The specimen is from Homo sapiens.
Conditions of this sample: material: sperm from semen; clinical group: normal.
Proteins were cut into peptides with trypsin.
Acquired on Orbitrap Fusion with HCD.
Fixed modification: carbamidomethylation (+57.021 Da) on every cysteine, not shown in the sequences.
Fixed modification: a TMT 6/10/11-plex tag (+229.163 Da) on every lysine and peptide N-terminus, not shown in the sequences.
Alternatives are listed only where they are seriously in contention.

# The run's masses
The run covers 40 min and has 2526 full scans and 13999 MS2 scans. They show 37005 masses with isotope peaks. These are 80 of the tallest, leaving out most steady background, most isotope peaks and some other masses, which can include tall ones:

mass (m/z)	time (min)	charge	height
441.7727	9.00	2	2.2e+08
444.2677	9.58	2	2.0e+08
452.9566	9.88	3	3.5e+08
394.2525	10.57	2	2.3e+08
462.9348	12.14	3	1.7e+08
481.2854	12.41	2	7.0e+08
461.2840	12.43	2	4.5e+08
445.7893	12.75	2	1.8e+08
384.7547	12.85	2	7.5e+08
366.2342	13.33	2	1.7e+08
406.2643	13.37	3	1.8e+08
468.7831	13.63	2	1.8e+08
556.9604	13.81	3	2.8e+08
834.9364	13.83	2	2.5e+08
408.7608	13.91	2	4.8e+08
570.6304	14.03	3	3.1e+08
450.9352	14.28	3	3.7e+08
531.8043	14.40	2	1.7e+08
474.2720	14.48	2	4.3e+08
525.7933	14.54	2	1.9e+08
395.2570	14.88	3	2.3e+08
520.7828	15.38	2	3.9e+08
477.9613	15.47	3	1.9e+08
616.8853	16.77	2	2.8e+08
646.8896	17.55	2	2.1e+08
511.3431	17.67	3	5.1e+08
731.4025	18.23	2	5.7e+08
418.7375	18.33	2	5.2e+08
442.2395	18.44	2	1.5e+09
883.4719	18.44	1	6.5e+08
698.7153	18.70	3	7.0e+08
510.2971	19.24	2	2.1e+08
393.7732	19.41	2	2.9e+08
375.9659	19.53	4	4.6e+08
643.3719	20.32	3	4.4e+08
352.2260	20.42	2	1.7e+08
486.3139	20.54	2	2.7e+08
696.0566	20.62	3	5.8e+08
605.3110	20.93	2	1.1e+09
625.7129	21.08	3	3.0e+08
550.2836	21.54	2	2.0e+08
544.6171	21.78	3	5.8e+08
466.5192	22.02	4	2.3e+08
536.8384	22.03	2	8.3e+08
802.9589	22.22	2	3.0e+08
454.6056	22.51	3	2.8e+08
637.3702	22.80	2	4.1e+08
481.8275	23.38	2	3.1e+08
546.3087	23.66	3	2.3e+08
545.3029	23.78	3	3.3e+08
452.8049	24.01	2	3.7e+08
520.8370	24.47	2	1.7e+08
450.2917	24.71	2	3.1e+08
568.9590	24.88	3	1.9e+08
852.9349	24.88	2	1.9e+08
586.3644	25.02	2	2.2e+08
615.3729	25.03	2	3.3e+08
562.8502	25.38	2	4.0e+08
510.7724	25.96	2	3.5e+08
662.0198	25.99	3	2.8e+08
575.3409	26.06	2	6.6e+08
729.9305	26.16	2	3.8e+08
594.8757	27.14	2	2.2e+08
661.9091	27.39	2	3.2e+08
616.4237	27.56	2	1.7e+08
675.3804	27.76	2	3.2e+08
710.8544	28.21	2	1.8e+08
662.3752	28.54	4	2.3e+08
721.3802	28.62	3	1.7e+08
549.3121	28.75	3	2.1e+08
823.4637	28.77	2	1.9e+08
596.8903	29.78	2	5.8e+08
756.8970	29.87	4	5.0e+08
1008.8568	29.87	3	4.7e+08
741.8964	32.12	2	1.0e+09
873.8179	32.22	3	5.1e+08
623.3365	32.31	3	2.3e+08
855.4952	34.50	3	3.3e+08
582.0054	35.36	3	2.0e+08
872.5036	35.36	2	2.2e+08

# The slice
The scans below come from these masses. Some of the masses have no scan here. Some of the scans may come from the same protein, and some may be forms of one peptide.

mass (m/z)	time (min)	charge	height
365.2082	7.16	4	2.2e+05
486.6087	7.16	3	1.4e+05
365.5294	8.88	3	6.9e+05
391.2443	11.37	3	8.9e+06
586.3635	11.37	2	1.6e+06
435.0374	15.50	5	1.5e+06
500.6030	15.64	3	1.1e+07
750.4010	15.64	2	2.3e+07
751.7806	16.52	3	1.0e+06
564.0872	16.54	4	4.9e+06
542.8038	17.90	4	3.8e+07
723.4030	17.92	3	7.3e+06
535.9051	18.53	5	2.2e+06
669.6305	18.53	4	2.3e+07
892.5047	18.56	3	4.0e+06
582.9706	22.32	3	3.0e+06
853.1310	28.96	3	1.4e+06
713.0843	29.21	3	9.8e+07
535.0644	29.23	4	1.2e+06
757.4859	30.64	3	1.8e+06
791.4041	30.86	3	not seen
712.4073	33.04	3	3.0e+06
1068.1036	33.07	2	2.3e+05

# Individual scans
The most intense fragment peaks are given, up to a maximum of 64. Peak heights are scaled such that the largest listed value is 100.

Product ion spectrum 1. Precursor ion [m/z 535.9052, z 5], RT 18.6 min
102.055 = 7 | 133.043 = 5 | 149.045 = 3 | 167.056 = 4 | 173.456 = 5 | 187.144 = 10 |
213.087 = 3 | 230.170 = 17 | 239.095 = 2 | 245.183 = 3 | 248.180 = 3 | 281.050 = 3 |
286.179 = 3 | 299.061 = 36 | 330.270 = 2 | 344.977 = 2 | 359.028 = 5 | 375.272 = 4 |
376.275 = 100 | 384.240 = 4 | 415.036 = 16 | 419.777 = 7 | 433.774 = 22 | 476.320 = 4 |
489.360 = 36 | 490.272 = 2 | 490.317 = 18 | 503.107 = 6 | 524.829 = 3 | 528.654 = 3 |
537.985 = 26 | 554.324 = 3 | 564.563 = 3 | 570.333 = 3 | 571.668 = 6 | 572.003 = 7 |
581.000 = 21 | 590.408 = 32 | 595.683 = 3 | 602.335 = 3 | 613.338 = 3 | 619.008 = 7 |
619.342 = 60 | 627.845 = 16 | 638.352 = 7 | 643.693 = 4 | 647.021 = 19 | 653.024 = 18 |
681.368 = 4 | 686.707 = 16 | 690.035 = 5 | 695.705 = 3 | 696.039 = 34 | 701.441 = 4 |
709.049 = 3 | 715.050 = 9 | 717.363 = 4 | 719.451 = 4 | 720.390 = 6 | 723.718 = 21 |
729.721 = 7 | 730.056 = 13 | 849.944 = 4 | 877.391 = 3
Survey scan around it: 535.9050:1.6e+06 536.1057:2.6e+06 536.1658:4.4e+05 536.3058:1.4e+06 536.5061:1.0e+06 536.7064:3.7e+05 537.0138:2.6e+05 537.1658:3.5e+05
Peptide call: QGRPVVICDKEDTETIK
Conf.: 99%
Protein: Glutamine--fructose-6-phosphate aminotransferase [isomerizing] 1 (GFPT1, Q06210)
Ions assigned: y1 (376.275), b12 3+ (619.342), y2 (489.360), b14 3+ (696.039), y3 (590.408), b10 3+ (537.985), b6 2+ (433.774), b11 3+ (581.000), b7 2+ (490.317), b13 3+ (653.024), whole tag (230.170), b9 2+ (627.845), b15 3+ isotope (730.056), imm. E (102.055), b15 3+ (729.721), imm. C(cam) (133.043), y4 (719.451), b5 2+ (384.240), y4-H2O (701.441), int DKED (717.363), int DKE (602.335), b3 2+ (286.179), y2 2+ (245.183), b3-NH3 (554.324), b8 2+ (570.333)

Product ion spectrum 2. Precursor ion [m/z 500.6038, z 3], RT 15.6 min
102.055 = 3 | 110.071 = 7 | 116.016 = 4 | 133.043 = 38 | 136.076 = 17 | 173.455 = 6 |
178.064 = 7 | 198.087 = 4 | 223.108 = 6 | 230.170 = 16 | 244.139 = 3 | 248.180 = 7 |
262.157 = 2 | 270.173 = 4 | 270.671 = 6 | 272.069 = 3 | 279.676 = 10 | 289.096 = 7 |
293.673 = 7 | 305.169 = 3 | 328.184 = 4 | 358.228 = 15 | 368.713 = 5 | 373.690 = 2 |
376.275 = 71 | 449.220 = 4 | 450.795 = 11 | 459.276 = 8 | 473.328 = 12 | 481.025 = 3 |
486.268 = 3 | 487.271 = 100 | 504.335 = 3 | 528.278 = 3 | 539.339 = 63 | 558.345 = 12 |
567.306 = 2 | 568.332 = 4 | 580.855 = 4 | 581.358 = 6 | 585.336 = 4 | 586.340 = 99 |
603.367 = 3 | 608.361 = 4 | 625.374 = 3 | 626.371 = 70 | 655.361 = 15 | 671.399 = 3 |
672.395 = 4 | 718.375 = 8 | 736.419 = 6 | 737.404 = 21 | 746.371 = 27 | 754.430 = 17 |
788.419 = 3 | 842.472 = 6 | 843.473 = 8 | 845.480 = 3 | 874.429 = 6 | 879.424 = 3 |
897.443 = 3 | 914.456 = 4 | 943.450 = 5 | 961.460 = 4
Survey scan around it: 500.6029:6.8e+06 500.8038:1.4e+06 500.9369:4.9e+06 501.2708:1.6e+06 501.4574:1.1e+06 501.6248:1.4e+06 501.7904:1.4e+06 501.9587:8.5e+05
Peptide call: QEVCQSYK
Conf.: 99%
Protein: Annexin A6 (ANXA6, P08133)
Ions assigned: b2 (487.271), b3 (586.340), y1 (376.275), y3 (626.371), y2 (539.339), imm. C(cam) (133.043), b4 (746.371), y4-NH3 (737.404), imm. Y (136.076), y4 (754.430), whole tag (230.170), b1 (358.228), a3 (558.345), a2 (459.276), a4 (718.375), int CQ (289.096), b5 (874.429), y4-H2O (736.419), b6-H2O (943.450), y4-H2O 2+ (368.713), y3-H2O (608.361), b3-H2O (568.332), y5-NH3 2+ (449.220), b6 (961.460), y5 (914.456), y2 2+ (270.173), imm. E (102.055)

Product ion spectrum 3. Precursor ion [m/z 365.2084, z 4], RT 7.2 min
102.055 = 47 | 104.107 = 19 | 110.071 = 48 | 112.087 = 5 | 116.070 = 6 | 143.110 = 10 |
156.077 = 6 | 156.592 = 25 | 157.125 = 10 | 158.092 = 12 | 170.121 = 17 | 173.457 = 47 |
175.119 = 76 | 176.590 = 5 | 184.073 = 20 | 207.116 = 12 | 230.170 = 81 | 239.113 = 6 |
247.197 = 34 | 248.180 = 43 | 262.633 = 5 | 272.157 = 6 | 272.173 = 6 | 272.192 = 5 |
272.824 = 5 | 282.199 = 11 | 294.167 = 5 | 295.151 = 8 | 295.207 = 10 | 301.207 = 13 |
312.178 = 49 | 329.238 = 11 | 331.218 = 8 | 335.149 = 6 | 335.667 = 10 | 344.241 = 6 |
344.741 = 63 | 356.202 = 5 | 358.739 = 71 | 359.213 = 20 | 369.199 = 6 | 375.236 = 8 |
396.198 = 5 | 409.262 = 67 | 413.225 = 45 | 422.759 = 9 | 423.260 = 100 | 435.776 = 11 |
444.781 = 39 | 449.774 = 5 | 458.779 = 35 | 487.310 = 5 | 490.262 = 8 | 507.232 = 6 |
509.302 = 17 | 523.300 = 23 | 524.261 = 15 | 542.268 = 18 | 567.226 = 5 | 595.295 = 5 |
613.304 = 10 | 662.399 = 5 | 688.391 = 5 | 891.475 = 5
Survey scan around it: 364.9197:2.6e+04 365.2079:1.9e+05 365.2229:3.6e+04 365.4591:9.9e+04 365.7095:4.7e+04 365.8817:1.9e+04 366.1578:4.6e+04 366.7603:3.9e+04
Peptide call: EKEAETHR
Conf.: 99%
Protein: Cilia- and flagella- associated protein 210 (CFAP210, Q0VFZ6)
Ions assigned: b3 2+ (423.260), whole tag (230.170), y1 (175.119), b2 2+ (358.739), y2 (312.178), imm. H (110.071), imm. E (102.055), y3 (413.225), b4 2+ (458.779), y2 2+ (156.592), b5 2+ (523.300), b1 (359.213), y4 (542.268), y4-H2O (524.261), y3 2+ (207.116), y1-NH3 (158.092), y5 (613.304), a1 (331.218), y2-NH3 (295.151), int TH (239.113), int KE (487.310), y5-H2O (595.295), y3-NH3 (396.198), b4-H2O 2+ (449.774), y4-H2O 2+ (262.633), y2-H2O (294.167), imm. R-NH3 (112.087)

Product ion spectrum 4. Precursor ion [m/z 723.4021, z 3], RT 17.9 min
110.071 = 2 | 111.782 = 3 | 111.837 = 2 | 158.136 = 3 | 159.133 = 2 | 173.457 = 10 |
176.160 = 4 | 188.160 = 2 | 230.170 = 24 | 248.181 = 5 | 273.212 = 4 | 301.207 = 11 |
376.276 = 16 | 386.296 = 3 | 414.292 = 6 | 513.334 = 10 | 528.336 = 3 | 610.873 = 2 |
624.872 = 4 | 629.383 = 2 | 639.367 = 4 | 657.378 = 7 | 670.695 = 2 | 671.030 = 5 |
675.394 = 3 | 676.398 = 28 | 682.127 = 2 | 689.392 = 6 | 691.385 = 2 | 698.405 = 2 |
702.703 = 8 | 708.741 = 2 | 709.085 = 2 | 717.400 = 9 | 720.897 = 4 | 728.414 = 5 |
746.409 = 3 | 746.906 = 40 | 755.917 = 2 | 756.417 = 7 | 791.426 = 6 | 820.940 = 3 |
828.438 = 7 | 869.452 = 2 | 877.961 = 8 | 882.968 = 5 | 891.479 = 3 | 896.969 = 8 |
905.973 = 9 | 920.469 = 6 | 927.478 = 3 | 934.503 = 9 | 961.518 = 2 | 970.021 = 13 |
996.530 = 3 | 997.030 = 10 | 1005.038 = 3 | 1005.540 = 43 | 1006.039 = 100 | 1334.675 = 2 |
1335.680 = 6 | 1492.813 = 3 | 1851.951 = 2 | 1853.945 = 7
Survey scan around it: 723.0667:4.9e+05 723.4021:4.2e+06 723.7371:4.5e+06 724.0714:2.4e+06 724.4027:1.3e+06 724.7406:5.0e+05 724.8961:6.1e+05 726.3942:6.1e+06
Peptide call: AINEAYKEDYHK
Conf.: 99%
Protein: Annexin A6 (ANXA6, P08133)
Ions assigned: b9 2+ (746.906), y3 (676.398), whole tag (230.170), y1 (376.276), b1 (301.207), y2 (513.334), parent-H2O 3+ (717.400), y11 2+ (934.503), b11 2+ (896.969), y10 2+ (877.961), b10 2+ (828.438), b4 (657.378), y8 2+ (756.417), b2 (414.292), y5 (920.469), y4 (791.426), b8 2+ (689.392), b5 (728.414), y6 2+ (639.367), b7 2+ (624.872), y7 2+ (720.897), a1 (273.212), b6 (891.479), y9 2+ (820.940), b3 (528.336), b9 (1492.813), a2 (386.296), a4 (629.383), y10-NH3 2+ (869.452), imm. H (110.071)

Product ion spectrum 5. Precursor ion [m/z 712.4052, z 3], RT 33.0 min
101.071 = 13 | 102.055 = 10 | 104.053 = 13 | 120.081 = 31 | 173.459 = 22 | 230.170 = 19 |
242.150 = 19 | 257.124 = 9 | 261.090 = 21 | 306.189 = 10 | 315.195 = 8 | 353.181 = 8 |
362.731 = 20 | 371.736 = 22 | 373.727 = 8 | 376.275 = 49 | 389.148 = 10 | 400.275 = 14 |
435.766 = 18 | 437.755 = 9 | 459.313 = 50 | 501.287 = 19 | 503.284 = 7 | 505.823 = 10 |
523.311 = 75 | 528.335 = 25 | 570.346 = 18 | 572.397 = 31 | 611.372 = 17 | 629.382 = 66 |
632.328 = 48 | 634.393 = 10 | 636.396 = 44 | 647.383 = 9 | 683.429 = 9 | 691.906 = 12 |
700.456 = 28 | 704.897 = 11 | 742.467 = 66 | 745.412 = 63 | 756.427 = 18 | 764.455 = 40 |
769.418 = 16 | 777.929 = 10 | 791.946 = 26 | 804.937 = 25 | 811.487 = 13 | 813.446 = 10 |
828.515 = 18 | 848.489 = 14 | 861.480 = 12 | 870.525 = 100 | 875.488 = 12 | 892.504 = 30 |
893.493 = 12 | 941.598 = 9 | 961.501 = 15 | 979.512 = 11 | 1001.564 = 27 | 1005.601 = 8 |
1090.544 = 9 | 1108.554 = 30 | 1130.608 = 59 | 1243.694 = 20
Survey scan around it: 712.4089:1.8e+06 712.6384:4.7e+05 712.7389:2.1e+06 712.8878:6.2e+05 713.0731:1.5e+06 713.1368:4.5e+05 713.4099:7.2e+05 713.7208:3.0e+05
Peptide call: AVQTLQMELQQIM[Oxidation]K
Conf.: 99%
Protein: Glutamine--fructose-6-phosphate aminotransferase [isomerizing] 1 (GFPT1, Q06210)
Ions assigned: b6 (870.525), y2 (523.311), b4 (629.382), b5 (742.467), b8 (1130.608), y2-CH4SO (459.313), y1 (376.275), y3 (636.396), y4 (764.455), y3-CH4SO (572.397), y5 (892.504), y4-CH4SO (700.456), b7 (1001.564), b3 (528.335), int ME (261.090), b9 (1243.694), int LQ (242.150), whole tag (230.170), y5-CH4SO (828.515), b4-H2O (611.372), b2 (400.275), imm. Q (101.071), imm. M (104.053), y5-NH3 (875.488), imm. E (102.055), int QME (389.148), int QQ (257.124), y6-CH4SO (941.598), y6 (1005.601)

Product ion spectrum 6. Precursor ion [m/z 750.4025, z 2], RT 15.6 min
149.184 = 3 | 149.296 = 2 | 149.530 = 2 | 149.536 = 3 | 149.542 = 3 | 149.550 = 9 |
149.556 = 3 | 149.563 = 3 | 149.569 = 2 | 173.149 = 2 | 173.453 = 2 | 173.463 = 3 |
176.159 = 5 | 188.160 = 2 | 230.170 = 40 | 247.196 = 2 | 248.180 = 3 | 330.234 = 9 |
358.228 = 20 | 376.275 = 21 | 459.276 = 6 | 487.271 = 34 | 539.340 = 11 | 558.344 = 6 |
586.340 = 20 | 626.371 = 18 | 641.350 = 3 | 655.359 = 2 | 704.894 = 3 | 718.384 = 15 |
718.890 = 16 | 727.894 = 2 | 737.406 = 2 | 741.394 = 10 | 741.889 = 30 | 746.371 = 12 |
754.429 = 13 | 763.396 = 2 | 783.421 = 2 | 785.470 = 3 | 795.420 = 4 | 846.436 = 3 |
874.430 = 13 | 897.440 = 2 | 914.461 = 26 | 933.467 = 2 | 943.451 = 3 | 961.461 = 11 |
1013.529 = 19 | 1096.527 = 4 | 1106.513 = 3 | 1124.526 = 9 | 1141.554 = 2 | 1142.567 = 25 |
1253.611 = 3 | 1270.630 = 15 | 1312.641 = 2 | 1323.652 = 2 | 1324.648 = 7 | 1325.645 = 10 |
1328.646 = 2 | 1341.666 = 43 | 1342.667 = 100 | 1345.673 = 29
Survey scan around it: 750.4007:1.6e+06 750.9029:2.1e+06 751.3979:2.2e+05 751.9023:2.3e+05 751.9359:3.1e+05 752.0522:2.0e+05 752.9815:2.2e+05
Same neutral mass as scan 2, at another charge and at about the same time. Recurring here: scan 2's b4, b5, b6, y1, y2, y3, y4 and y5.
Peptide call: QEVCQSYK
Conf.: 99%
Protein: Annexin A6 (ANXA6, P08133)
Ions assigned: whole tag (230.170), b2 (487.271), parent-NH3 2+ (741.889), y5 (914.461), y7 (1142.567), y1 (376.275), b1 (358.228), b3 (586.340), y6 (1013.529), y3 (626.371), y4 (754.429), b5 (874.430), b4 (746.371), y2 (539.340), b6 (961.461), parent-H2O 2+ (741.394), a1 (330.234), b7 (1124.526), a3 (558.344), a2 (459.276), a7 (1096.527), a5 (846.436), b6-H2O (943.451), b7-H2O (1106.513), a6 (933.467), y5-NH3 (897.440), y4-NH3 (737.406)

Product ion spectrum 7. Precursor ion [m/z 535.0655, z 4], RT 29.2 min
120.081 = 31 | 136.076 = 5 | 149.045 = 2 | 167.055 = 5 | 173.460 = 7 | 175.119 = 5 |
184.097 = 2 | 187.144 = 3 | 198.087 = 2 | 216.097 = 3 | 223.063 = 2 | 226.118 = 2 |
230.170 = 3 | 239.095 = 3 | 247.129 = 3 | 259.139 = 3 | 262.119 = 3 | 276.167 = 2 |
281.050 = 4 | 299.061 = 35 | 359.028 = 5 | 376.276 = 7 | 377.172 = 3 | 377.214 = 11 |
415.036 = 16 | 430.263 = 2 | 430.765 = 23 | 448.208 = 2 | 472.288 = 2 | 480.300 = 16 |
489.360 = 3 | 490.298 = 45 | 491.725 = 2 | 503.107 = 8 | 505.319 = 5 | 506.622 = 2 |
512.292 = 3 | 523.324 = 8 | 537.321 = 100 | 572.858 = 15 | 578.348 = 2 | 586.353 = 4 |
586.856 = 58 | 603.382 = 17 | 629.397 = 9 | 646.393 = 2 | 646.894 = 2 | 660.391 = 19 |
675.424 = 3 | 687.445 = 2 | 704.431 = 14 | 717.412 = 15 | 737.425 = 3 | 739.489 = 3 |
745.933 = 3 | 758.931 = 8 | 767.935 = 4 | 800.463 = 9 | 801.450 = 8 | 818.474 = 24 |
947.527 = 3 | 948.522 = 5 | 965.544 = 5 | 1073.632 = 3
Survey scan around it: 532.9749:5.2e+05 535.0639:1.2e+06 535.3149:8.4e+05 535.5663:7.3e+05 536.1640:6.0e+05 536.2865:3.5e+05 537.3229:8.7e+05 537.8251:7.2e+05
Peptide call: KGTDVNVFNTILTTR
Conf.: 99%
Protein: Annexin A1 (ANXA1, P04083)
Ions assigned: b6 2+ (537.321), b7 2+ (586.856), y4 (490.298), imm. F (120.081), y7 (818.474), b4 2+ (430.765), b8 2+ (660.391), y5 (603.382), b5 2+ (480.300), b9 2+ (717.412), y6 (704.431), y3 (377.214), y7-H2O (800.463), y7-NH3 (801.450), b10-H2O 2+ (758.931), y8 (965.544), y8-NH3 (948.522), y1 (175.119), b10 2+ (767.935), y5-NH3 (586.353), whole tag (230.170), int FN (262.119), y2-NH3 (259.139), y8-H2O (947.527), b6 (1073.632), int NT (216.097), int NT-H2O (198.087), y4-H2O (472.288), y2 (276.167), b7-NH3 2+ (578.348)

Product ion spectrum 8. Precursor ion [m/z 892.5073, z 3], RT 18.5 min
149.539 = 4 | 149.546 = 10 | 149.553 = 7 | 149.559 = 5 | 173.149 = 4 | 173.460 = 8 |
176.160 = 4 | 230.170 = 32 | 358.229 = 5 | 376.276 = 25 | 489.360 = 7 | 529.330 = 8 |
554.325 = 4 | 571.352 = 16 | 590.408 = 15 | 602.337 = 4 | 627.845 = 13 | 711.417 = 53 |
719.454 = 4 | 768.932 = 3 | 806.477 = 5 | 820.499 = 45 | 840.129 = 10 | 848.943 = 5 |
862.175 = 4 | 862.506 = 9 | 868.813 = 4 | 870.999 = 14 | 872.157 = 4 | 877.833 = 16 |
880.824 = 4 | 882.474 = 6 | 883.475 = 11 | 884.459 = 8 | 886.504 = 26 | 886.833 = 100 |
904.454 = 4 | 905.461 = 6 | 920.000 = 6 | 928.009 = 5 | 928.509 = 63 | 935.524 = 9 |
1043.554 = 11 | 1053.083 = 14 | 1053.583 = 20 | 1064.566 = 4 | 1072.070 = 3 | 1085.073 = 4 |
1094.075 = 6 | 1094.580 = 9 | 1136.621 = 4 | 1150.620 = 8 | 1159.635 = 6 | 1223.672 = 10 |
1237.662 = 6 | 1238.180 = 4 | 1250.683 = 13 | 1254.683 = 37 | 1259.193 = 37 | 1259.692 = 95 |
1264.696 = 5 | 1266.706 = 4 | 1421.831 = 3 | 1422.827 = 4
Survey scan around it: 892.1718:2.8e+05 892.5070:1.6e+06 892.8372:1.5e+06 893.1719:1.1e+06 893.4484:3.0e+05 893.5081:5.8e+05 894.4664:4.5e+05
The same neutral mass as scan 1, at another charge and at about the same time. The peaks in common include scan 1's b9 2+, y1, y2, y3 and y4.
Peptide call: QGRPVVICDKEDTETIK
Conf.: 99%
Protein: Glutamine--fructose-6-phosphate aminotransferase [isomerizing] 1 (GFPT1, Q06210)
Ions assigned: parent-NH3 3+ (886.833), b12 2+ (928.509), y8 2+ (711.417), y5 (820.499), b9 (1254.683), whole tag (230.170), parent-H2O 3+ (886.504), y1 (376.276), y14 2+ isotope (1053.583), b3 (571.352), y3 (590.408), y14 2+ (1053.083), b11 2+ (870.999), b9 2+ (627.845), b14 2+ (1043.554), b15 2+ isotope (1094.580), y6 (935.524), b16 2+ (1150.620), y2 (489.360), y16 2+ (1159.635), b12-NH3 2+ (920.000), b9-NH3 (1237.662), b15 2+ (1094.075), y10 2+ (848.943), b1 (358.229), b10 2+ (806.477), y7 (1064.566), y4 (719.454), y8 isotope (1422.827), b15-H2O 2+ (1085.073), b3-NH3 (554.325), int DKE (602.337), y8 (1421.831), y9 2+ (768.932)

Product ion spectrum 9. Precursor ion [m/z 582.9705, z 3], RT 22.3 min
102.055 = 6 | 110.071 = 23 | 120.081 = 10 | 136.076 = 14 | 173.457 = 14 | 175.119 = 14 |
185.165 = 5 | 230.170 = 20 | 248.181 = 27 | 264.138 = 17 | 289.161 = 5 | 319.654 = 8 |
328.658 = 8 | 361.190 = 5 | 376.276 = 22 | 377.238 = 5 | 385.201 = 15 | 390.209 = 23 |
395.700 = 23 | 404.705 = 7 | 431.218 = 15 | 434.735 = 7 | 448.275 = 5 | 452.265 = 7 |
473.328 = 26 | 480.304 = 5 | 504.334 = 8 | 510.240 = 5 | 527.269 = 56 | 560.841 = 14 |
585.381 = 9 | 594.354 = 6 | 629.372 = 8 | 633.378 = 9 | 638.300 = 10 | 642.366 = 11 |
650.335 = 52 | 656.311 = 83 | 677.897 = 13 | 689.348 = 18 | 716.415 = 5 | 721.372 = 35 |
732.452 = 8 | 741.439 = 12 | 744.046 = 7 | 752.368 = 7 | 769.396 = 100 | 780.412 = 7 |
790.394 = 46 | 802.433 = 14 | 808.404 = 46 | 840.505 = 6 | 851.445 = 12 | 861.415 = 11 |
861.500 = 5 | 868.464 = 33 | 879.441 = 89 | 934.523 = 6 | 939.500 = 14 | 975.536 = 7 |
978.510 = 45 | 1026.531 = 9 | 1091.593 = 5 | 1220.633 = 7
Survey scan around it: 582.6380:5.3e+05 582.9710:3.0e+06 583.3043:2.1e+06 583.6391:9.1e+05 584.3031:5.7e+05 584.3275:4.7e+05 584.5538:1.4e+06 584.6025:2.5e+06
Peptide call: FASDASAVIEHTNR
Conf.: 99%
Protein: Glutamine--fructose-6-phosphate aminotransferase [isomerizing] 1 (GFPT1, Q06210)
Ions assigned: y6 (769.396), b7 (879.441), y5 (656.311), y4 (527.269), b4 (650.335), b6 (808.404), b6-H2O (790.394), b8 (978.510), b5 (721.372), y7 (868.464), y3 (390.209), imm. H (110.071), whole tag (230.170), y4 2+ (264.138), y6 2+ (385.201), y1 (175.119), y8 (939.500), a7 (851.445), y5-H2O (638.300), imm. F (120.081), y9 (1026.531), y5-H2O 2+ (319.654), y5 2+ (328.658), a6 (780.412), b10 (1220.633), y6-NH3 (752.368), y7 2+ (434.735), imm. E (102.055), y2 (289.161), b1 (377.238), b9 (1091.593), y4-NH3 (510.240), b2 (448.275)

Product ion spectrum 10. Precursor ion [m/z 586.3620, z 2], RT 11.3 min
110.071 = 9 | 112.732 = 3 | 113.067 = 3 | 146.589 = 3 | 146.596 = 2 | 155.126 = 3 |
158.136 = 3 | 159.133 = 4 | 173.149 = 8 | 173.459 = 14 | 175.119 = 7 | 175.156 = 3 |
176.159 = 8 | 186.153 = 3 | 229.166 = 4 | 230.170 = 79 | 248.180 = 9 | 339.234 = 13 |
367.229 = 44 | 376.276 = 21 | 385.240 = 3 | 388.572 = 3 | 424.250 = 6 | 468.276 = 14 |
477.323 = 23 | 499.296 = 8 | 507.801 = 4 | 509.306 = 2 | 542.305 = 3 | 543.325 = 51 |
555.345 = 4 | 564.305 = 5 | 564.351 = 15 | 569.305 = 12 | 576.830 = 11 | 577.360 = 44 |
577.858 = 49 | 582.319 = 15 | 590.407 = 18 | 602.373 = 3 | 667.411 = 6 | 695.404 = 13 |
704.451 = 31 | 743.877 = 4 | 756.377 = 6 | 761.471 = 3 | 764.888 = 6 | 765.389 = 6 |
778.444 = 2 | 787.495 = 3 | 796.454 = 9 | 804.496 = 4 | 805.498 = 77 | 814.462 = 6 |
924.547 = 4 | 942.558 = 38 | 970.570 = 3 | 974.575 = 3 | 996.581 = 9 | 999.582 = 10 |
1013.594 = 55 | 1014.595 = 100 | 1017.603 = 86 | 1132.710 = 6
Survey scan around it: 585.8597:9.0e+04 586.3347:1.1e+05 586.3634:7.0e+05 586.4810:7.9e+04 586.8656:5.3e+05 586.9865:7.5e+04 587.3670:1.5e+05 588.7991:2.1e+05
Peptide call: HSAGLTK
Conf.: 90%
Protein: Polyamine-transporting ATPase 13A3 (ATP13A3, Q9H7F0)
Ions assigned: whole tag (230.170), y6 (805.498), parent-H2O 2+ isotope (577.858), b1 (367.229), parent-H2O 2+ (577.360), y2 (477.323), y1 (376.276), y3 (590.407), b4 (582.319), b5 (695.404), a1 (339.234), imm. H (110.071), b6 (796.454), a5 (667.411), b4-H2O (564.305), b6-H2O (778.444)

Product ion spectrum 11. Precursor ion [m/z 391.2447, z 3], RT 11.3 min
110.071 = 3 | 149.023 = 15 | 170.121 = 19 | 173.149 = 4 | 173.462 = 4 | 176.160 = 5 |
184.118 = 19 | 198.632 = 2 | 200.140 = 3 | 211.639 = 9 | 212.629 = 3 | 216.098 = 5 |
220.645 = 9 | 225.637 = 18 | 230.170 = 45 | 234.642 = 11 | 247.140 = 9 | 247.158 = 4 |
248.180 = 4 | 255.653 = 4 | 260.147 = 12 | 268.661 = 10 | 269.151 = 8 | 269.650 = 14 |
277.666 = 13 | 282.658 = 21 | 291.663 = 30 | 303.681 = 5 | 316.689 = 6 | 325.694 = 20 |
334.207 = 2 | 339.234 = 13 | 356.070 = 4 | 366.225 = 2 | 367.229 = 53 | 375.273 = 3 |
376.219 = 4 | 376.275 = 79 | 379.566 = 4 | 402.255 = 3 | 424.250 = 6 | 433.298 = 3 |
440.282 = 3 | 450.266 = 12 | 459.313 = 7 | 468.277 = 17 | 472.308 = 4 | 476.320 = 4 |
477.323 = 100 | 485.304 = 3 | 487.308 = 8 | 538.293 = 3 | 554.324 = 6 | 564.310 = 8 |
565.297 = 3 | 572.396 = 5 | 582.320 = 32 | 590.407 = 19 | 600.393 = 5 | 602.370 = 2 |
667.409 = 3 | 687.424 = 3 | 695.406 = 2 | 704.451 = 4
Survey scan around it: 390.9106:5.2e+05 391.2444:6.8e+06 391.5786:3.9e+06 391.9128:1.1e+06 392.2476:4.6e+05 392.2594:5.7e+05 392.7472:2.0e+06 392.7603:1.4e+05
The same neutral mass as scan 10, at another charge and at about the same time. Shared peaks include that scan's b1, b4, b5, y1, y2 and y3.
Peptide call: HSAGLTK
Conf.: 95%
Protein: Polyamine-transporting ATPase 13A3 (ATP13A3, Q9H7F0)
Ions assigned: y2 (477.323), y1 (376.275), b1 (367.229), whole tag (230.170), b4 (582.320), b4 2+ (291.663), b4-H2O 2+ (282.658), y3 (590.407), b1 2+ (184.118), a1 (339.234), b4-H2O (564.310), y2-H2O (459.313), a4 (554.324), int SAG (216.098), y3-H2O (572.396), imm. H (110.071), a5 (667.409), b5 (695.406)

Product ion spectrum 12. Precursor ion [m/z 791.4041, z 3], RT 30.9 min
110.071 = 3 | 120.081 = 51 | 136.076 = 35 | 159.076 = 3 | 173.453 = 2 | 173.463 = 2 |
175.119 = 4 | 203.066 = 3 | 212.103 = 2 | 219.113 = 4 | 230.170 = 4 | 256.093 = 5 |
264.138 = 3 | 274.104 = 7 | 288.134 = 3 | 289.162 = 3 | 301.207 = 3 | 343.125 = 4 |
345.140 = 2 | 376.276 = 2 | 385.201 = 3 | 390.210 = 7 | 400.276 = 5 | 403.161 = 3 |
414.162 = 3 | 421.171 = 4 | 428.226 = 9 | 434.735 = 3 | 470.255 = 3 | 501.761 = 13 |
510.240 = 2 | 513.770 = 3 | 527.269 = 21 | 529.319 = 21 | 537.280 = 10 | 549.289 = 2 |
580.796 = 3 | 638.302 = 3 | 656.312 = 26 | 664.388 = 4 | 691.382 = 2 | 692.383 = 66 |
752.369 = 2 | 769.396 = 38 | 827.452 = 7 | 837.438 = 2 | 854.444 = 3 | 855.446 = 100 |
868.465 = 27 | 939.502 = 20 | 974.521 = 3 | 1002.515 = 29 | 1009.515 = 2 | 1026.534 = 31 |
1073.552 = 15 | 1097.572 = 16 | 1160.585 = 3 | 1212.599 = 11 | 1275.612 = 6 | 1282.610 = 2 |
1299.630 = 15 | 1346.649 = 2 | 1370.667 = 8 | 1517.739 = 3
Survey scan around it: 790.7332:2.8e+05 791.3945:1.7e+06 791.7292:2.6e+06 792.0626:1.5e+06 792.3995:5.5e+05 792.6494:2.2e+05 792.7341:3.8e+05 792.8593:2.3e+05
Relative to scan 9, the neutral mass is about 625.30 Da heavier. Shared peaks include that scan's y4 2+, y5, y6, y6 2+, y7, y7 2+, y8 and y9. Moved by the same mass: that scan's b2 to 1073.552 (b7 here), b4 to 1275.612 (b9 here), b5 to 1346.649 (b10 here).
Peptide call: AVEYYFASDASAVIEHTNR
Conf.: 90%
Protein: Glutamine--fructose-6-phosphate aminotransferase [isomerizing] 1 (GFPT1, Q06210)
Ions assigned: b5 (855.446), b4 (692.383), imm. F (120.081), y6 (769.396), imm. Y (136.076), y9 (1026.534), b6 (1002.515), y7 (868.465), y5 (656.312), b3 (529.319), y4 (527.269), y8 (939.502), y10 (1097.572), b7 (1073.552), y12 (1299.630), y11 (1212.599), y13 (1370.667), a5 (827.452), y3 (390.210), int ASD (274.104), b9 (1275.612), int ASD-H2O (256.093), b2 (400.276), a4 (664.388), y1 (175.119), int FA (219.113), int FASD (421.171), whole tag (230.170), y9 2+ (513.770), b8 (1160.585), b1 (301.207), y6 2+ (385.201), int SD (203.066), a6 (974.521), int AS (159.076), y2 (289.162), y14 (1517.739), y4 2+ (264.138), y7 2+ (434.735), imm. H (110.071), y5-H2O (638.302), y8 2+ (470.255), y9-NH3 (1009.515), y6-NH3 (752.369), y10 2+ (549.289), y4-NH3 (510.240), b10 (1346.649), b5-H2O (837.438), int ASDA (345.140), y12-NH3 (1282.610)

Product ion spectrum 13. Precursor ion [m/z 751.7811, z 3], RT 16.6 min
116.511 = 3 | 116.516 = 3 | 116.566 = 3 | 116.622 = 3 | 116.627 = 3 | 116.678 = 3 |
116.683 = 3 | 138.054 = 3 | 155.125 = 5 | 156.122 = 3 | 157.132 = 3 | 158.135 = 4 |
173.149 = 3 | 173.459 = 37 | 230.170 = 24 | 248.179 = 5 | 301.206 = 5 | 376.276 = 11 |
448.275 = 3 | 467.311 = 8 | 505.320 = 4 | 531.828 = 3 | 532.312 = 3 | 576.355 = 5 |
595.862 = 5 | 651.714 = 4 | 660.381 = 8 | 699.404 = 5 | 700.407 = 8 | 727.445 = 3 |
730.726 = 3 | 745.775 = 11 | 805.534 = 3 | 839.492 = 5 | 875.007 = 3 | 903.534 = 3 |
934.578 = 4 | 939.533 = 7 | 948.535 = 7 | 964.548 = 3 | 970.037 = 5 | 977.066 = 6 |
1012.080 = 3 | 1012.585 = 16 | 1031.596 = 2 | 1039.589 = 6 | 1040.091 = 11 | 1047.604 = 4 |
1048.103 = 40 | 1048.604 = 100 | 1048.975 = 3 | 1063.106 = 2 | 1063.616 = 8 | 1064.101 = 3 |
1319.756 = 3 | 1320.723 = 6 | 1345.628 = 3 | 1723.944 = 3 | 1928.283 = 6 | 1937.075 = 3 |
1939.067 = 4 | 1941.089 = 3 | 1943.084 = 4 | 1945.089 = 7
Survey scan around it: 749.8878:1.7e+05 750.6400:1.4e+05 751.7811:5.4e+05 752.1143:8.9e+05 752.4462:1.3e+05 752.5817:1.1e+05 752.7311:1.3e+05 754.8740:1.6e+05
Peptide call: AFKEEQEKAEK
Conf.: 99%
Protein: Cilia- and flagella- associated protein 210 (CFAP210, Q0VFZ6)
Ions assigned: whole tag (230.170), y1 (376.276), parent-H2O 3+ (745.775), b5 (1063.616), y7 2+ (660.381), y4 2+ (467.311), b10 2+ (939.533), b7 (1320.723), y10 2+ (977.066), y3 (576.355), b1 (301.206), y6 2+ (595.862), b8 2+ (839.492), y10 3+ (651.714), b4 (934.578), y2 (505.320), b5 2+ (532.312), y7 (1319.756), b9 2+ (875.007), b2 (448.275), b3 (805.534), y9 2+ (903.534), y5 2+ (531.828)

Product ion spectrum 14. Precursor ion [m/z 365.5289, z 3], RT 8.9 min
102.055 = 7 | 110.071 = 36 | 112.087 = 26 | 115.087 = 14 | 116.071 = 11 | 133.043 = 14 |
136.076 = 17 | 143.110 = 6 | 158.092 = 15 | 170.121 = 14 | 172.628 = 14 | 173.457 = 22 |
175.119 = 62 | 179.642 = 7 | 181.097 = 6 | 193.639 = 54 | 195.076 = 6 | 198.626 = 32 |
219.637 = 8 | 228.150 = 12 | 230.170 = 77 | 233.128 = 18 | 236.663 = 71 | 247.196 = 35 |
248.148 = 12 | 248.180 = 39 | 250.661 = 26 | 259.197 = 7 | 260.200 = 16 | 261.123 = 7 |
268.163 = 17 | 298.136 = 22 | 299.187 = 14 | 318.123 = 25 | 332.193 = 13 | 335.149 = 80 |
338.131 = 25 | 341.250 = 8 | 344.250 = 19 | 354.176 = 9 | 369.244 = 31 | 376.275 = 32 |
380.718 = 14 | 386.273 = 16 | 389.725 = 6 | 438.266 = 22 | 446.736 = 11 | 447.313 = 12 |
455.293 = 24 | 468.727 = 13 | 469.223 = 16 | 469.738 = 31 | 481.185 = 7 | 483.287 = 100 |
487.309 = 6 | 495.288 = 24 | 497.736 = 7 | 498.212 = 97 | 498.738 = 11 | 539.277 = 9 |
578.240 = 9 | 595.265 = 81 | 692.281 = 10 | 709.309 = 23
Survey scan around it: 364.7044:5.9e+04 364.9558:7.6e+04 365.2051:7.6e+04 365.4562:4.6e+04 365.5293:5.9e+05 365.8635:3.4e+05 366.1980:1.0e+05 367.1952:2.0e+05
Peptide call: unknown

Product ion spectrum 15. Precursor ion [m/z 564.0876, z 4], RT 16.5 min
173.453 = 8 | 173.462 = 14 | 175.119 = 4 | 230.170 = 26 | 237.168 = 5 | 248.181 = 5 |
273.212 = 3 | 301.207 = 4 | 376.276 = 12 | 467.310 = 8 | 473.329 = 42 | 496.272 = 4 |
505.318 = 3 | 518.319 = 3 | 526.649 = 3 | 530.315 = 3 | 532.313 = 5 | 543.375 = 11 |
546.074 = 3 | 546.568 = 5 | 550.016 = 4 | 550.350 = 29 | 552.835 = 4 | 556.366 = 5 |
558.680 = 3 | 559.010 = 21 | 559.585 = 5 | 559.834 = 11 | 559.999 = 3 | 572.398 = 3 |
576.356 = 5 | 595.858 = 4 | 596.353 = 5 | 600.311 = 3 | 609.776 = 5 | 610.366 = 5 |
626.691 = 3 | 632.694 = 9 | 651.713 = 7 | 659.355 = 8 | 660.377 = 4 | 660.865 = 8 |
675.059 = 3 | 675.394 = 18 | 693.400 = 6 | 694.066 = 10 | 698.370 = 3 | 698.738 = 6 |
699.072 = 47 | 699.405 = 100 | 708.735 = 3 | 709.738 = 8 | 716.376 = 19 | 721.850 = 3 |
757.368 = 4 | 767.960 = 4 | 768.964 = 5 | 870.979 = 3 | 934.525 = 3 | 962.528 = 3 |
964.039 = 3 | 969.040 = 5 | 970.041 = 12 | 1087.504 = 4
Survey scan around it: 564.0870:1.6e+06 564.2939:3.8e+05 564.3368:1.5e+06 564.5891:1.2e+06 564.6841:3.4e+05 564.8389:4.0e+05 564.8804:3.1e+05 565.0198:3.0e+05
The same neutral mass as scan 13, at another charge and at about the same time. Shared peaks include scan 13's b5 2+, y1, y2, y3, y4 2+, y6 2+, y7 2+ and y10 3+.
Peptide call: AFKEEQEKAEK
Conf.: 99%
Protein: Cilia- and flagella- associated protein 210 (CFAP210, Q0VFZ6)
Ions assigned: whole tag (230.170), y1 (376.276), parent-NH3 4+ (559.834), y4 2+ (467.310), b7 2+ (660.865), y10 3+ (651.713), parent-H2O 4+ (559.585), b5 2+ (532.313), y3 (576.356), y6 2+ (595.858), b1 (301.207), y7 2+ (660.377), b10 3+ (626.691), b8 3+ (559.999), y2 (505.318), a1 (273.212)

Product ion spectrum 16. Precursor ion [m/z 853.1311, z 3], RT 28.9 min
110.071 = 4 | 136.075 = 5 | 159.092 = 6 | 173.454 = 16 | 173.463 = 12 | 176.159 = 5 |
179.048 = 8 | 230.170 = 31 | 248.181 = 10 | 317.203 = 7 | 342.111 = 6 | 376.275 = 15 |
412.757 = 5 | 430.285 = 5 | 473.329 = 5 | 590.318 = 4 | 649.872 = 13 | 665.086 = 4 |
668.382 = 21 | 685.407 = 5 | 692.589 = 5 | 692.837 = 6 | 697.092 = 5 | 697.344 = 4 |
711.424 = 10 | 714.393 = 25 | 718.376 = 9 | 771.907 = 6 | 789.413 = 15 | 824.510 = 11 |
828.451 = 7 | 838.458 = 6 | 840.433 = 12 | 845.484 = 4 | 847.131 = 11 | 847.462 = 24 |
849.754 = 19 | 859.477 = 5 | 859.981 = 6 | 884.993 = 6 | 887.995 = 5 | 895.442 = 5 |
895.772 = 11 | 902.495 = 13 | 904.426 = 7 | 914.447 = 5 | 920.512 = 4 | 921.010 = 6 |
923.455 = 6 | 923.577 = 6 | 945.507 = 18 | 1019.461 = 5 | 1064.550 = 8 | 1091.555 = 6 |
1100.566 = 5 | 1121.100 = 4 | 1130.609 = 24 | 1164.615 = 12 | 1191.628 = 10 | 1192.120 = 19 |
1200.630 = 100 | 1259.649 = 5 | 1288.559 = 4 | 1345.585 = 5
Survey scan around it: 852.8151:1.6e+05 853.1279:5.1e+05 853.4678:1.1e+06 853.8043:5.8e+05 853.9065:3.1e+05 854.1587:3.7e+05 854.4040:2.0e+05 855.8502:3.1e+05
Peptide call: SLCQAILDETKGDYEK
Conf.: 99%
Protein: Annexin A1 (ANXA1, P04083)
Ions assigned: whole tag (230.170), y8 2+ (714.393), parent-NH3 3+ (847.462), b8 (1130.609), y3 (668.382), b13 2+ (945.507), y1 (376.275), b5 (789.413), b6 (902.495), y7 2+ (649.872), y5 (840.433), parent-H2O 3+ (847.131), b4 (718.376), y14 2+ (1064.550), y10 2+ (828.451), b1 (317.203), b11 2+ isotope (859.981), y9 2+ (771.907), b15 2+ (1091.555), y12 2+ isotope (921.010), y11 2+ (884.993), b9 (1259.649), b2 (430.285), imm. Y (136.075), b11 2+ (859.477), b12 2+ (887.995), y12 2+ (920.512), b3 (590.318), y15 2+ (1121.100)

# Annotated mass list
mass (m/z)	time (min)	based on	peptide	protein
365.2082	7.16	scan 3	EKEAETHR	CFAP210
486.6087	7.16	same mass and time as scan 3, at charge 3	EKEAETHR	CFAP210
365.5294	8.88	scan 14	unknown	-
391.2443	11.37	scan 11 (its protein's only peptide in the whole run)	HSAGLTK	ATP13A3 (rests on one peptide)
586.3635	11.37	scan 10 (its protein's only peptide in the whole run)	HSAGLTK	ATP13A3 (rests on one peptide)
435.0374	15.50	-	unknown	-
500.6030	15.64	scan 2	QEVCQSYK	ANXA6
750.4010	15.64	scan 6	QEVCQSYK	ANXA6
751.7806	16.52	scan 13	AFKEEQEKAEK	CFAP210
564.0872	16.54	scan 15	AFKEEQEKAEK	CFAP210
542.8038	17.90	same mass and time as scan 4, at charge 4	AINEAYKEDYHK	ANXA6
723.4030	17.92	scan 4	AINEAYKEDYHK	ANXA6
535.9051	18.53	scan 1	QGRPVVICDKEDTETIK	GFPT1
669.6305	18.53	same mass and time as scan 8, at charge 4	QGRPVVICDKEDTETIK	GFPT1
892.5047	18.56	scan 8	QGRPVVICDKEDTETIK	GFPT1
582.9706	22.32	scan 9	FASDASAVIEHTNR	GFPT1
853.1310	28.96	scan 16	SLCQAILDETKGDYEK	ANXA1
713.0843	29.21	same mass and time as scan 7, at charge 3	KGTDVNVFNTILTTR	ANXA1
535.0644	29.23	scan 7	KGTDVNVFNTILTTR	ANXA1
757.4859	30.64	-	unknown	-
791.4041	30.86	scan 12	AVEYYFASDASAVIEHTNR	GFPT1
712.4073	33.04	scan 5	AVQTLQMELQQIM[Oxidation]K	GFPT1
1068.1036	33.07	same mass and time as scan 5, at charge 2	AVQTLQMELQQIM[Oxidation]K	GFPT1

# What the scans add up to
- Scans 1, 5, 8, 9 and 12: 4 peptides of Glutamine--fructose-6-phosphate aminotransferase [isomerizing] 1 (GFPT1, Q06210). These scans cover residues 272-290, 323-336 and 631-647 of its 699 residues.
- Scans 2, 4 and 6: 2 peptides of Annexin A6 (ANXA6, P08133). These scans cover residues 56-63 and 472-483 of its 673 residues.
- Scans 3, 13 and 15: 2 peptides of Cilia- and flagella- associated protein 210 (CFAP210, Q0VFZ6). These scans cover residues 196-206 and 313-320 of its 552 residues.
- Scans 7 and 16: 2 peptides of Annexin A1 (ANXA1, P04083). These scans cover residues 214-228 and 322-337 of its 346 residues.